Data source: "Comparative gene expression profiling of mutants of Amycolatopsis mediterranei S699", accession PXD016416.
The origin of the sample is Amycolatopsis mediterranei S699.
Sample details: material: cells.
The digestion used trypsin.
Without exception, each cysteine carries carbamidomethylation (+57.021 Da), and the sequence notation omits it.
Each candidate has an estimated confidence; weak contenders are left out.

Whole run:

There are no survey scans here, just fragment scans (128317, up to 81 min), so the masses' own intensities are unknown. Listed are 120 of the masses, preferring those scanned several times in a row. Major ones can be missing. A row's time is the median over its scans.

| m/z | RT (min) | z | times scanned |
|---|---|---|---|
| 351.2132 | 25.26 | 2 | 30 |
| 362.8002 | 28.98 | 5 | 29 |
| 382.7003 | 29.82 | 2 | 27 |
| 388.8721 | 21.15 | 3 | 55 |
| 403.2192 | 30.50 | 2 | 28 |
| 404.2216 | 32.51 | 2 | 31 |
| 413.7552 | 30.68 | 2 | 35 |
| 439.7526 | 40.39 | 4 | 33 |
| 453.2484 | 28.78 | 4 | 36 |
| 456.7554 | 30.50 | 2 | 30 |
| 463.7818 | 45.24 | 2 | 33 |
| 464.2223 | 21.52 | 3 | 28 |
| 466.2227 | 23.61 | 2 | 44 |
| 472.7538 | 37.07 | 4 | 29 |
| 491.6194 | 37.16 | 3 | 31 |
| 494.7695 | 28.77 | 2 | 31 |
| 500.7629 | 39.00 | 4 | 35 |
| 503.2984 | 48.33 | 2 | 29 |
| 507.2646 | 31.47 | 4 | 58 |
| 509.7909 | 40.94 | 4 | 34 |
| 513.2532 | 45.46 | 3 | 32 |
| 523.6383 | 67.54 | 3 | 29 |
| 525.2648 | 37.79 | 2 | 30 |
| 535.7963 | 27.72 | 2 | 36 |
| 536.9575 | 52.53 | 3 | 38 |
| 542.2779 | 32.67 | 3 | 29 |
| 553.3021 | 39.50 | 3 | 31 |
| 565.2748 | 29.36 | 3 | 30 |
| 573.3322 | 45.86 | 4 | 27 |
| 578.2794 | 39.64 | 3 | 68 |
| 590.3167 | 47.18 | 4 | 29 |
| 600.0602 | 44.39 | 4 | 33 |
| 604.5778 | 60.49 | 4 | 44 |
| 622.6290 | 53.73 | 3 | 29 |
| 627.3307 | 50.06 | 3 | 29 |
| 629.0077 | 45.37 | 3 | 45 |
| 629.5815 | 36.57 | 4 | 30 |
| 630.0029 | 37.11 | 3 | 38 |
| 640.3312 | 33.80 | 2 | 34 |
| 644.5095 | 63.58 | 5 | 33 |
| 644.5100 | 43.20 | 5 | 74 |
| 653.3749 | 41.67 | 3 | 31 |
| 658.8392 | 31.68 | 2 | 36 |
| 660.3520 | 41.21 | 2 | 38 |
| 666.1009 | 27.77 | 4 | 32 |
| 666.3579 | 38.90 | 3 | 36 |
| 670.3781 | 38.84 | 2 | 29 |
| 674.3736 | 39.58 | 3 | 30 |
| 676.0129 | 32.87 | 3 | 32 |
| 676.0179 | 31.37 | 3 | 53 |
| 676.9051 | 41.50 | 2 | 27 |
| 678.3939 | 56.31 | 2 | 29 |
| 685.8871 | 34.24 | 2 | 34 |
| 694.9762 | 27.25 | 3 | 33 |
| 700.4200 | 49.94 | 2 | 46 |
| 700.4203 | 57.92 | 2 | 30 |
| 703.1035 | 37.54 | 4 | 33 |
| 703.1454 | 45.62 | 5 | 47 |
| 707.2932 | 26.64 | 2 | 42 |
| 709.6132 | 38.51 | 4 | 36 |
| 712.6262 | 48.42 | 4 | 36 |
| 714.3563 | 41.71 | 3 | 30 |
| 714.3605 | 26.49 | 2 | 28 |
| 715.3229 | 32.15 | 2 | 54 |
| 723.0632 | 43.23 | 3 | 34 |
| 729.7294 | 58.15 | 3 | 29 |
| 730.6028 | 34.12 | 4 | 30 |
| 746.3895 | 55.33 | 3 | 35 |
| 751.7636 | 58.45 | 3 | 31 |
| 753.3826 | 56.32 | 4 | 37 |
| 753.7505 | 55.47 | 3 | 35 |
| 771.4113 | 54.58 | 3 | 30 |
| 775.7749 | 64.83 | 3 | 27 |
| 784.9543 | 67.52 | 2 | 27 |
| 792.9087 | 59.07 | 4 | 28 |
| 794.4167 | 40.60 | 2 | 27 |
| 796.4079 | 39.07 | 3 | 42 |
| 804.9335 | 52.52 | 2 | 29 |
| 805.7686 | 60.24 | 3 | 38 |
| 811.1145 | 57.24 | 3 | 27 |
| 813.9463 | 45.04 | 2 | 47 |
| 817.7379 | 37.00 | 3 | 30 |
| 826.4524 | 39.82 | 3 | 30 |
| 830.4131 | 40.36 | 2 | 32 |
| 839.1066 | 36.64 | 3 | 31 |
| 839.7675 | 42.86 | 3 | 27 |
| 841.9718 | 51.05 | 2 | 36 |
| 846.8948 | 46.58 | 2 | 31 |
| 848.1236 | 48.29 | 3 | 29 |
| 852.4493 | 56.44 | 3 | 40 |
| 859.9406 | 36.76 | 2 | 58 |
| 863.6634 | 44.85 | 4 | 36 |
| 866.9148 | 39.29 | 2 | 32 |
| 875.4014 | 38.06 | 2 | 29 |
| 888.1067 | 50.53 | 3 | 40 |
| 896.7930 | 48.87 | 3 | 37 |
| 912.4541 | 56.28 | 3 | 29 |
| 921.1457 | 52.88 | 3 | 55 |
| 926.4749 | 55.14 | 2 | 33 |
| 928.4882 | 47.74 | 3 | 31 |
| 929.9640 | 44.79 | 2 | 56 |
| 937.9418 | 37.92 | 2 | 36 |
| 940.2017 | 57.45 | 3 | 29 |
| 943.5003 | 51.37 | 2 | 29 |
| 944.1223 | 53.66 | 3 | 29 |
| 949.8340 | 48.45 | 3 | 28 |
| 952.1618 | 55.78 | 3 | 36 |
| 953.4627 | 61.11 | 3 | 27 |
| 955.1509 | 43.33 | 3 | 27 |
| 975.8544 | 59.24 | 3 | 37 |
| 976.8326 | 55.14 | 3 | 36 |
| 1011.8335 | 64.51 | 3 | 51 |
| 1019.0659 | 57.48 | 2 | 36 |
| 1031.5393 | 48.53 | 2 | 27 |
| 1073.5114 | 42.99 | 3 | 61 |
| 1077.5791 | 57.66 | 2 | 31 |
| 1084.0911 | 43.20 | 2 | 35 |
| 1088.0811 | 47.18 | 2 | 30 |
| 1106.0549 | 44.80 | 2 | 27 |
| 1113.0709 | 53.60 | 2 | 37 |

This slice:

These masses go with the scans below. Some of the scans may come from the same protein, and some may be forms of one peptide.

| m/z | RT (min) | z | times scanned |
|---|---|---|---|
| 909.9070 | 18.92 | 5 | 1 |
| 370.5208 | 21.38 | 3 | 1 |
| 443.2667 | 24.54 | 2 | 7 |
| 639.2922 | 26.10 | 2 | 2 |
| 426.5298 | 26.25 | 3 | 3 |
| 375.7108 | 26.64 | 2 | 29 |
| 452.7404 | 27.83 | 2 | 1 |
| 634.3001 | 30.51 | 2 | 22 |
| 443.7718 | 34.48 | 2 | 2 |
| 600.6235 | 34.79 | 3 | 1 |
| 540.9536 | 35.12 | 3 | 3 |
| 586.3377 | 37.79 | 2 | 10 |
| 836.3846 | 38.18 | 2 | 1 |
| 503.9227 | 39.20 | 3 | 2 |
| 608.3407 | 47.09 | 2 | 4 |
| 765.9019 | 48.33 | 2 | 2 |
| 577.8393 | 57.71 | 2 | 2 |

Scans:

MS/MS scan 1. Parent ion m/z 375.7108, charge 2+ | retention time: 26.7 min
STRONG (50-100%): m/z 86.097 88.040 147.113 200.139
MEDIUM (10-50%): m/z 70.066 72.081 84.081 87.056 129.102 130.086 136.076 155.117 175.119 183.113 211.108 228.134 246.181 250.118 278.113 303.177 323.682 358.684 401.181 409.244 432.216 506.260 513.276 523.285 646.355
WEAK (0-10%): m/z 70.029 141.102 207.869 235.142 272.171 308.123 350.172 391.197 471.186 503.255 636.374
Ions assigned: no ion series assigned
Leading candidate: no reliable match

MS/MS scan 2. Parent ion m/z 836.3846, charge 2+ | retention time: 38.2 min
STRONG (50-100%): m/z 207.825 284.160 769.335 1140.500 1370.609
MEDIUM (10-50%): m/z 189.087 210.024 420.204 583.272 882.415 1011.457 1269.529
Ions assigned:
b2+	189.09
b3-H2O+	284.16
y4+	420.20
y5+	583.27
y7+	769.34
y8+	882.42
y9+	1011.46
y10+	1140.50
y11+	1269.53
y12+	1370.61
Leading candidate: TSLTEEEIGEYSGEK
Match confidence: 99%

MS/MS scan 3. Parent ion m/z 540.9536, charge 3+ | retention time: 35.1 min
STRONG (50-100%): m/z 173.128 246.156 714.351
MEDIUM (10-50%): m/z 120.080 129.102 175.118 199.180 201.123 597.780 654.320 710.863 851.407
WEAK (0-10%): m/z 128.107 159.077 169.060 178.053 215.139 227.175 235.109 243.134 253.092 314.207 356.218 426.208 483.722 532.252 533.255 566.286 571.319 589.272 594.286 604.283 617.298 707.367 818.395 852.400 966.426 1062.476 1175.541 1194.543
Ions assigned:
a2+	173.13
y1+	175.12
int. LL-CO	199.18
b2+	201.12
int. LE-CO	215.14
int. LL	227.18
int. LE	243.13
y2+	246.16
int. DH	253.09
b3+	314.21
int. LLE	356.22
y8++	426.21
y9++	483.72
y10++	533.26
y11++	597.78
y6+	617.30
y12++	654.32
y13++	710.86
y7+	714.35
y8+	851.41
y9+	966.43
y11+	1194.54
Leading candidate: TVLLEVDHPQAGDAR
Match confidence: 90%

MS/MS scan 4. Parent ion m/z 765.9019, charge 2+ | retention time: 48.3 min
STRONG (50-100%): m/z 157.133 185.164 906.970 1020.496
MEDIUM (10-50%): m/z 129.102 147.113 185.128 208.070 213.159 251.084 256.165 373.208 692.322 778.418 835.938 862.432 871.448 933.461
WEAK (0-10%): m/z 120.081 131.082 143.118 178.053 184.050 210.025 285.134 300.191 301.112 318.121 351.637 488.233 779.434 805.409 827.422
Ions assigned: no ion series assigned
Leading candidate: not identified

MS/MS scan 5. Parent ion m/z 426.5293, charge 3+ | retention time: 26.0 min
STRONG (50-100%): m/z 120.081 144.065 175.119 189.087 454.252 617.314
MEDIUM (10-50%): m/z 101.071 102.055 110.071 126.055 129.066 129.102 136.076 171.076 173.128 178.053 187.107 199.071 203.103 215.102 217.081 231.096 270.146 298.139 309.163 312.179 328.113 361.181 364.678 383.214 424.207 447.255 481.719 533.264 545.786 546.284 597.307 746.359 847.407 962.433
Ions assigned:
immonium E	102.06
immonium H	110.07
immonium Y	136.08
y1+	175.12
int. VD-CO	187.11
a2+	189.09
b2-H2O+	199.07
int. TE-CO	203.10
int. VD	215.10
b2+	217.08
int. TE	231.10
b3-H2O+	298.14
y5++	309.16
y2+	312.18
y6-H2O++	364.68
y3+	383.21
y7++	424.21
y4+	454.25
y8++	481.72
y5+	617.31
y6+	746.36
y7+	847.41
y8+	962.43
Leading candidate: DTVDTEYAAHR
Match confidence: 99%

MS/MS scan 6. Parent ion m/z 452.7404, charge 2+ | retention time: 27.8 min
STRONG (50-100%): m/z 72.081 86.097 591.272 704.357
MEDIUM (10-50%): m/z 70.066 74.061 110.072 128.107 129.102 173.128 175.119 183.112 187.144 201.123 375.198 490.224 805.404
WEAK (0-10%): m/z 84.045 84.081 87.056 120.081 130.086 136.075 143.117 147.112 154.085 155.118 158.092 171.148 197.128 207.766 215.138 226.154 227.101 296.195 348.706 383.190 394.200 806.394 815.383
Ions assigned:
immonium V	72.08
immonium T	74.06
immonium E-H2O	84.05
immonium L/I	86.10
y1-NH3+	158.09
a2+	173.13
y1+	175.12
b2-H2O+	183.11
int. TL-CO	187.14
int. TL-H2O	197.13
b2+	201.12
int. TL	215.14
b3-H2O+	296.20
y3+	375.20
y7-H2O++	394.20
y4+	490.22
y5+	591.27
y6+	704.36
y7+	805.40
Leading candidate: VTLTDAER
Match confidence: 99%

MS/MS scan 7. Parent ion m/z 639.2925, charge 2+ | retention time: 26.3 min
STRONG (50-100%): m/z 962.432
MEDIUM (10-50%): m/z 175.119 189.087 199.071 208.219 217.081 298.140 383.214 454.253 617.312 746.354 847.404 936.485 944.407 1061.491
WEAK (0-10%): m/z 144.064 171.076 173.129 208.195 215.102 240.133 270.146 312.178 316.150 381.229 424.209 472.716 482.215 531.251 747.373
Same neutral mass as scan 5, in a different charge state and at about the same time. Recurring here: scan 5's y2+, y3+, y4+, y5+, y6+, y7+, y7++ and y8+.
Ions assigned:
y1+	175.12
a2+	189.09
b2-H2O+	199.07
int. VD	215.10
b2+	217.08
b3-H2O+	298.14
y2+	312.18
b3+	316.15
y3+	383.21
y7++	424.21
y4+	454.25
y8-H2O++	472.72
y9++	531.25
y5+	617.31
y6+	746.35
y7+	847.40
y8+	962.43
y9+	1061.49
Leading candidate: DTVDTEYAAHR
Match confidence: 99%

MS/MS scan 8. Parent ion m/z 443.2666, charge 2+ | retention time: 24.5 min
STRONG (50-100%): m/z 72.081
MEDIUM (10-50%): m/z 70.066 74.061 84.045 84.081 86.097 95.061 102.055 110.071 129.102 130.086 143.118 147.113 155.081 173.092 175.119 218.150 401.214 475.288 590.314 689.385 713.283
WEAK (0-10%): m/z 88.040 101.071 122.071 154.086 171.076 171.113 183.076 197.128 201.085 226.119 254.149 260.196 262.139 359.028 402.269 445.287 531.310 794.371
Ions assigned:
immonium P	70.07
immonium Q-NH3	84.05
immonium K-NH3	84.08
a1+	101.07
y1-H2O+	129.10
y1-NH3+	130.09
y1+	147.11
y2+	218.15
b2+	226.12
y4+	445.29
Leading candidate: QPKSARAK
Match confidence: 75%
Alternatives: something unlisted [25%]

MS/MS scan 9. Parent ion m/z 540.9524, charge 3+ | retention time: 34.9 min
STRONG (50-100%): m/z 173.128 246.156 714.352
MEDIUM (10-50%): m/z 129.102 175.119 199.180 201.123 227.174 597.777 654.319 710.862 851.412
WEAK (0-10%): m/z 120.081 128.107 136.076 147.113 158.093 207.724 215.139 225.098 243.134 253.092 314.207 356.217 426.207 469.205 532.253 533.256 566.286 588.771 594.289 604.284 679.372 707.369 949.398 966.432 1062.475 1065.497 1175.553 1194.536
The same precursor as scan 3 and at about the same time. The peaks in common include scan 3's y8+, y8++, y9+, y10++, y11+, y11++, y12++ and y13++.
Ions assigned:
y1-NH3+	158.09
a2+	173.13
y1+	175.12
int. LL-CO	199.18
b2+	201.12
int. LE-CO	215.14
int. DH-CO	225.10
int. LL	227.17
int. LE	243.13
y2+	246.16
int. DH	253.09
b3+	314.21
int. LLE	356.22
y8++	426.21
int. PQAGD	469.21
y10++	533.26
y11-H2O++	588.77
y11++	597.78
y12++	654.32
y13++	710.86
y7+	714.35
y8+	851.41
y9+	966.43
y10+	1065.50
y11+	1194.54
Leading candidate: TVLLEVDHPQAGDAR
Match confidence: 99%

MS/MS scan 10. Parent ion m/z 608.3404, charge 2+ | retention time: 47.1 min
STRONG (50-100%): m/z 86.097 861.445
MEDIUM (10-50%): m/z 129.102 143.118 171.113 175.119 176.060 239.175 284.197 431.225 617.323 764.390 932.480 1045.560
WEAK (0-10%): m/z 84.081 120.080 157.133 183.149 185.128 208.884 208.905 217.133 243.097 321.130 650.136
Ions assigned:
immonium L/I	86.10
immonium F	120.08
a2+	143.12
int. AI-CO	157.13
b2+	171.11
y1+	175.12
int. AI	185.13
b3+	284.20
y7++	431.23
y5+	617.32
y6+	764.39
y7+	861.45
y8+	932.48
y9+	1045.56
Leading candidate: VAIAPFAELER
Match confidence: 99%

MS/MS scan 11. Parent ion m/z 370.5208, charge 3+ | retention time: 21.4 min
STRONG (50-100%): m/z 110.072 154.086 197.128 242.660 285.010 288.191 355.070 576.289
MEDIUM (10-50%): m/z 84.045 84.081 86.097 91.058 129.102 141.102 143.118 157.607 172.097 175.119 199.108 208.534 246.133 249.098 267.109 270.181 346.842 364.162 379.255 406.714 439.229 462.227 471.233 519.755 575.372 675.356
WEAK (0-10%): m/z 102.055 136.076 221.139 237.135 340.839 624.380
Ions assigned:
immonium E-H2O	84.05
immonium E	102.06
immonium H	110.07
immonium Y	136.08
a2+	141.10
y1+	175.12
y8+++	346.84
int. PEH	364.16
y6++	406.71
y3+	439.23
y7-H2O++	462.23
y7++	471.23
y8++	519.76
y4+	576.29
y5+	675.36
Leading candidate: APEHVHTYR
Match confidence: 99%

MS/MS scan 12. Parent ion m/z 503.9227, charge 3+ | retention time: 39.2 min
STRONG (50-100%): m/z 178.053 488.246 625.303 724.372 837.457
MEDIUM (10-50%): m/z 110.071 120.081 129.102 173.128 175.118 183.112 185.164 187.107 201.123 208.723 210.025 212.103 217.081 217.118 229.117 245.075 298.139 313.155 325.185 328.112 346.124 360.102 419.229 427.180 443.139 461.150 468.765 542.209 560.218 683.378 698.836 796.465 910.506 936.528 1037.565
Ions assigned:
immonium H	110.07
y1+	175.12
a2+	201.12
int. DT	217.08
b2+	229.12
int. DE	245.08
y5++	313.16
int. EDT-H2O	328.11
int. EDT	346.12
int. DED	360.10
y7++	419.23
int. DEDT	461.15
y8++	468.77
y4+	488.25
y5+	625.30
y12++	698.84
y6+	724.37
y7+	837.46
y8+	936.53
y9+	1037.57
Leading candidate: IDEDTVIVHPSER
Match confidence: 99%

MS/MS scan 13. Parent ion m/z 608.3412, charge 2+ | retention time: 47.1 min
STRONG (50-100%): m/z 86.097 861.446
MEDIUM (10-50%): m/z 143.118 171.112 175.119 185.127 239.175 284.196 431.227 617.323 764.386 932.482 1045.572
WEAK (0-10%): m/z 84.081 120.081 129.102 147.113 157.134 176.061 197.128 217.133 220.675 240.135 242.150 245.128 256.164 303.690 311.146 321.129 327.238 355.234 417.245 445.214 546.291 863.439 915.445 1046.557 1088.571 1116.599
The same precursor as scan 10 and at about the same time. Recurring here: scan 10's b3+, y1+, y5+, y6+, y7+, y7++, y8+ and y9+.
Ions assigned:
immonium L/I	86.10
immonium F	120.08
a2+	143.12
int. AI-CO	157.13
b2+	171.11
y1+	175.12
int. AI	185.13
int. PF-CO	217.13
int. PF	245.13
int. AIA	256.16
b3+	284.20
a4+	327.24
b4+	355.23
y3+	417.25
y7++	431.23
y4+	546.29
y5+	617.32
y6+	764.39
y7+	861.45
y8+	932.48
y9+	1045.57
y10+	1116.60
Leading candidate: VAIAPFAELER
Match confidence: 99%

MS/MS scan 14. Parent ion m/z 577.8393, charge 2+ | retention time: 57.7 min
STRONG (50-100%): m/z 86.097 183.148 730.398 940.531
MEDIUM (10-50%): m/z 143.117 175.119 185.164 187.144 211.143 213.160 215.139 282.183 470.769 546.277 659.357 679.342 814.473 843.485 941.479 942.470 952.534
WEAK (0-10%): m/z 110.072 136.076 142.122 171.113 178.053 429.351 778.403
Ions assigned:
immonium L/I	86.10
y1+	175.12
int. PL-CO	183.15
a2+	187.14
int. PL	211.14
b2+	215.14
y8++	470.77
y4+	546.28
y5+	659.36
y6+	730.40
y7+	843.49
y8+	940.53
Leading candidate: ITPLALWNAR
Match confidence: 99%

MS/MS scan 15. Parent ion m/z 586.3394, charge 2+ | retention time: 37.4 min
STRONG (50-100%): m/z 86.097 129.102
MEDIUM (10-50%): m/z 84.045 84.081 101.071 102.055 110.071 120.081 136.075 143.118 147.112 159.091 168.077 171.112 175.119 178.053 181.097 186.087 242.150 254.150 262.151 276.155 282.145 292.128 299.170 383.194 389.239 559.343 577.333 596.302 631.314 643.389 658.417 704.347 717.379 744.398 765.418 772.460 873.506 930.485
Ions assigned:
immonium E-H2O	84.05
immonium K-NH3	84.08
immonium L/I	86.10
a1+	101.07
immonium E	102.06
y1-H2O+	129.10
int. GI-CO	143.12
y1+	147.11
b2-H2O+	168.08
int. GI	171.11
b2+	186.09
y2+	276.16
b3-NH3+	282.15
b3+	299.17
b4-NH3+	383.19
y3+	389.24
y5+	559.34
precursor-H2O++	577.33
b6-NH3+	596.30
y6+	658.42
b8-H2O+	765.42
y7+	772.46
y8+	873.51
Leading candidate: QGITNVAVLEK
Match confidence: 99%

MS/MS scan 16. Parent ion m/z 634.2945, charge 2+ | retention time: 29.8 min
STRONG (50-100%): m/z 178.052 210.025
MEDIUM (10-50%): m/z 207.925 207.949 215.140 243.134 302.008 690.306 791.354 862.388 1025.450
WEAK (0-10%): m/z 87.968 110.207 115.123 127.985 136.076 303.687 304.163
Ions assigned:
immonium Y	136.08
a2+	215.14
b2+	243.13
y2+	304.16
y6+	690.31
y7+	791.35
y8+	862.39
y9+	1025.45
Leading candidate: LEYATAEADER
Match confidence: 99%

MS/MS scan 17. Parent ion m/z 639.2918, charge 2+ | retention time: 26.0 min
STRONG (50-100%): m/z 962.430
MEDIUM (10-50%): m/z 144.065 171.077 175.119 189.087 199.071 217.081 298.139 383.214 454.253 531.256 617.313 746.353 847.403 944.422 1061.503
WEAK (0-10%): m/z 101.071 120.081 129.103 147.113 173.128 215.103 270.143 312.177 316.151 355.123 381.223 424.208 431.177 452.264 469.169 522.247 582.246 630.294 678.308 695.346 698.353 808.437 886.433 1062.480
Same precursor as scan 7 and at about the same time. Shared peaks include scan 7's y4+, y5+, y6+, y7+, y7++, y8+, y9+ and y9++.
Ions assigned:
y1+	175.12
a2+	189.09
b2-H2O+	199.07
int. VD	215.10
b2+	217.08
b3-H2O+	298.14
y2+	312.18
b3+	316.15
y3+	383.21
y7++	424.21
b4+	431.18
y4+	454.25
y9-H2O++	522.25
y9++	531.26
y5+	617.31
y6+	746.35
y7+	847.40
y8-H2O+	944.42
y8+	962.43
y9+	1061.50
Leading candidate: DTVDTEYAAHR
Match confidence: 99%

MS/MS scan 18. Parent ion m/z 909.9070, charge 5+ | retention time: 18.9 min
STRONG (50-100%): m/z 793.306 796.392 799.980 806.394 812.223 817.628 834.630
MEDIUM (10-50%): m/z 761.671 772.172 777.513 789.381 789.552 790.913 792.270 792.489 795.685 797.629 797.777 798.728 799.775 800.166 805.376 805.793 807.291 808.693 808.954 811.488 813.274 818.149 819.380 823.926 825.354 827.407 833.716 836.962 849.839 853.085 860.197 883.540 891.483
Ions assigned: no ion series assigned
Leading candidate: no confident match

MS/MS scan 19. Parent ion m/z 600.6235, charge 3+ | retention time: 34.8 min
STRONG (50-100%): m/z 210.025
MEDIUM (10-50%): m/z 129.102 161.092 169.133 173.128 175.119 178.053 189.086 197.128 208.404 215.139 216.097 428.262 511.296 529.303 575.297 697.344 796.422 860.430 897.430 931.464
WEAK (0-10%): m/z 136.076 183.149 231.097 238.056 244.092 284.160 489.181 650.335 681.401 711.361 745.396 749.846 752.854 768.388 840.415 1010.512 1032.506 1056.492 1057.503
Compared with scan 2, this peptide measures about 128.09 Da heavier. Recurring here: scan 2's b2+. Moved by the same mass: scan 2's y5+ to 711.36 (y6+ here), y7+ to 897.43 (y8+ here), y8+ to 1010.51 (y9+ here).
Ions assigned:
y1-H2O+	129.10
immonium Y	136.08
a2+	161.09
b2+	189.09
b3-H2O+	284.16
y6+	711.36
y13++	749.85
y8+	897.43
y9+	1010.51
Leading candidate: TSLTEEEIGEYSGEKK
Match confidence: 90%

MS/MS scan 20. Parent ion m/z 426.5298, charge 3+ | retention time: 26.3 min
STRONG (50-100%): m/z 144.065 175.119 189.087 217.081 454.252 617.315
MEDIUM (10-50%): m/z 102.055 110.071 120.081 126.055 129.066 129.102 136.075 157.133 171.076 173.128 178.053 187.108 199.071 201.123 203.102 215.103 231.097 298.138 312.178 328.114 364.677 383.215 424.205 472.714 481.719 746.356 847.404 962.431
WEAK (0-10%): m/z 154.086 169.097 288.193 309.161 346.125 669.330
The same neutral mass as scan 17, in a different charge state and at about the same time. Recurring here: scan 17's y2+, y3+, y4+, y5+, y6+, y7+, y7++ and y8+.
Ions assigned:
immonium E	102.06
immonium H	110.07
immonium Y	136.08
int. TV-CO	173.13
y1+	175.12
int. VD-CO	187.11
a2+	189.09
b2-H2O+	199.07
int. TV	201.12
int. TE-CO	203.10
int. VD	215.10
b2+	217.08
int. TE	231.10
b3-H2O+	298.14
y5++	309.16
y2+	312.18
int. DTE-H2O	328.11
int. DTE	346.13
y6-H2O++	364.68
y3+	383.22
y7++	424.21
y4+	454.25
y8-H2O++	472.71
y8++	481.72
y5+	617.32
y6+	746.36
y7+	847.40
y8+	962.43
Leading candidate: DTVDTEYAAHR
Match confidence: 99%

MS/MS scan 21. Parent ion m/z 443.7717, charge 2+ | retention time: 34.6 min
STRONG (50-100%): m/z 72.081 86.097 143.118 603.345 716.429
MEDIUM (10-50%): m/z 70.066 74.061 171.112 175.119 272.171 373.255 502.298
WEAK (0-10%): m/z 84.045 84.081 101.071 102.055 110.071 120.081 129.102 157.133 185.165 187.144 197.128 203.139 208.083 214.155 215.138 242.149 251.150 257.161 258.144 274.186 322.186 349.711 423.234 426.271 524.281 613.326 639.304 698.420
Ions assigned:
immonium V	72.08
immonium T	74.06
immonium E-H2O	84.05
immonium L/I	86.10
immonium E	102.06
a2+	143.12
b2+	171.11
y1+	175.12
int. LT-CO	187.14
int. LT-H2O	197.13
int. LT	215.14
y2-NH3+	257.16
y2+	274.19
y6-H2O++	349.71
y3+	373.26
y4+	502.30
y5+	603.35
y6-H2O+	698.42
y6+	716.43
Leading candidate: AVLTEVVR
Match confidence: 99%

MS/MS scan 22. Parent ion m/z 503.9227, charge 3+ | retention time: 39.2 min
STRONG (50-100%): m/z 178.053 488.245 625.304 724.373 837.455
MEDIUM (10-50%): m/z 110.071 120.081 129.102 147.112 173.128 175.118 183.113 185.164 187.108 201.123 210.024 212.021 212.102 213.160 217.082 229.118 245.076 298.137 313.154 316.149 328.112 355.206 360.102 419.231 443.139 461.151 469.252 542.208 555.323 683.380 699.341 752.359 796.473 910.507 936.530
Same precursor as scan 12 and at about the same time. Shared peaks include scan 12's y1+, y4+, y5+, y5++, y6+, y7+, y7++ and y8+.
Ions assigned:
immonium H	110.07
y1+	175.12
int. VI-CO	185.16
a2+	201.12
int. VI	213.16
int. DT	217.08
b2+	229.12
int. DE	245.08
int. DTV-H2O	298.14
y5++	313.15
int. DTV	316.15
int. DED	360.10
y7++	419.23
int. DEDT	461.15
y4+	488.25
y5+	625.30
y6+	724.37
y7+	837.46
y8+	936.53
Leading candidate: IDEDTVIVHPSER
Match confidence: 99%

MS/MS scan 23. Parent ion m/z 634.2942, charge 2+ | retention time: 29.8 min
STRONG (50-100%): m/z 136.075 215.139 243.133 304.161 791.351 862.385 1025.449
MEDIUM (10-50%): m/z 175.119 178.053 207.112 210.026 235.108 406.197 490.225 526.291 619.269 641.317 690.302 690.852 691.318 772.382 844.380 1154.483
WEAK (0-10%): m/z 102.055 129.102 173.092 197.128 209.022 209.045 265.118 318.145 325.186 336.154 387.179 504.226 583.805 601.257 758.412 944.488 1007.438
The same precursor as scan 16 and at about the same time. Shared peaks include that scan's b2+, y2+, y6+, y7+, y8+ and y9+.
Ions assigned:
immonium E	102.06
immonium Y	136.08
int. AT	173.09
y1+	175.12
int. YA-CO	207.11
a2+	215.14
int. YA	235.11
b2+	243.13
y2+	304.16
int. YAT-H2O	318.15
int. YAT	336.15
b3+	406.20
y4+	490.23
y9-H2O++	504.23
y5-H2O+	601.26
y5+	619.27
y6+	690.30
y7+	791.35
y8-H2O+	844.38
y8+	862.39
y9-H2O+	1007.44
y9+	1025.45
y10+	1154.48
Leading candidate: LEYATAEADER
Match confidence: 99%

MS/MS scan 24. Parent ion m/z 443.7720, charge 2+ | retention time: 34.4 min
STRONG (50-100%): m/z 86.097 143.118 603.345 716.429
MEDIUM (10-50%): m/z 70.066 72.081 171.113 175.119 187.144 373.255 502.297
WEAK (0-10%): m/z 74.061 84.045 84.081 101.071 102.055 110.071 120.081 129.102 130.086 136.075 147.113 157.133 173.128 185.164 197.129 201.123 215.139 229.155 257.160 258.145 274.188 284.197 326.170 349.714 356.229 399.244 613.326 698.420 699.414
Same precursor as scan 21 and at about the same time. Shared peaks include that scan's b2+, y1+, y2+, y3+, y4+, y5+ and y6+.
Ions assigned:
immonium V	72.08
immonium T	74.06
immonium E-H2O	84.05
immonium L/I	86.10
immonium E	102.06
a2+	143.12
b2+	171.11
y1+	175.12
int. LT-CO	187.14
int. LT-H2O	197.13
int. LT	215.14
y2-NH3+	257.16
y2+	274.19
b3+	284.20
y6-H2O++	349.71
y3-NH3+	356.23
y3+	373.26
y7-H2O++	399.24
y4+	502.30
y5+	603.35
y6-H2O+	698.42
y6+	716.43
Leading candidate: AVLTEVVR
Match confidence: 99%

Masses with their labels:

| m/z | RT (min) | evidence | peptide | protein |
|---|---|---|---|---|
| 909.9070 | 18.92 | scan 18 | unknown | - |
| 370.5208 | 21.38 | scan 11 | APEHVHTYR | DNA 3'-5' helicase (A0A9R0P6W7) |
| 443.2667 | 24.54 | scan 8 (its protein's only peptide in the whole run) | QPKSARAK (uncertain) | Integral membrane protein (A0A9R0U5P2), if the peptide is right (rests on one peptide) |
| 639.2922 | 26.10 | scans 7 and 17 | DTVDTEYAAHR | DNA 3'-5' helicase (A0A9R0P6W7) |
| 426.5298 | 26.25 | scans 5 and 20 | DTVDTEYAAHR | DNA 3'-5' helicase (A0A9R0P6W7) |
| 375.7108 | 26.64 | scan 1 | unknown | - |
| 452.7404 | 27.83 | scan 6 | VTLTDAER | DNA 3'-5' helicase (A0A9R0P6W7) |
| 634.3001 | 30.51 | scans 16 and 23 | LEYATAEADER | DNA 3'-5' helicase (A0A9R0P6W7) |
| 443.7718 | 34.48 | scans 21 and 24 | AVLTEVVR | DNA 3'-5' helicase (A0A9R0P6W7) |
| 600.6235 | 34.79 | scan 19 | TSLTEEEIGEYSGEKK | DNA 3'-5' helicase (A0A9R0P6W7) |
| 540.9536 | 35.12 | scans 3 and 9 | TVLLEVDHPQAGDAR | DNA 3'-5' helicase (A0A9R0P6W7) |
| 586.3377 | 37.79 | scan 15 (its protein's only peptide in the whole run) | QGITNVAVLEK | Sarcosine oxidase subunit beta (A0A9R0UCS7) (rests on one peptide) |
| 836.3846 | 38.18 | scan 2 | TSLTEEEIGEYSGEK | DNA 3'-5' helicase (A0A9R0P6W7) |
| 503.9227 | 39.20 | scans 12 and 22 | IDEDTVIVHPSER | DNA 3'-5' helicase (A0A9R0P6W7) |
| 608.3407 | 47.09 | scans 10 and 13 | VAIAPFAELER | DNA 3'-5' helicase (A0A9R0P6W7) |
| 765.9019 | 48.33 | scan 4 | unknown | - |
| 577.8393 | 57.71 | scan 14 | ITPLALWNAR | DNA 3'-5' helicase (A0A9R0P6W7) |

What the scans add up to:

- Scans 2, 3, 5, 6, 7, 9, 10, 11, 12, 13, 14, 16, 17, 19, 20, 21, 22, 23 and 24: 11 peptides of DNA 3'-5' helicase (RAM_43870, A0A9R0P6W7). These scans cover residues 13-57, 114-121, 133-145, 245-260, 368-386 and 515-525 of its 548 residues.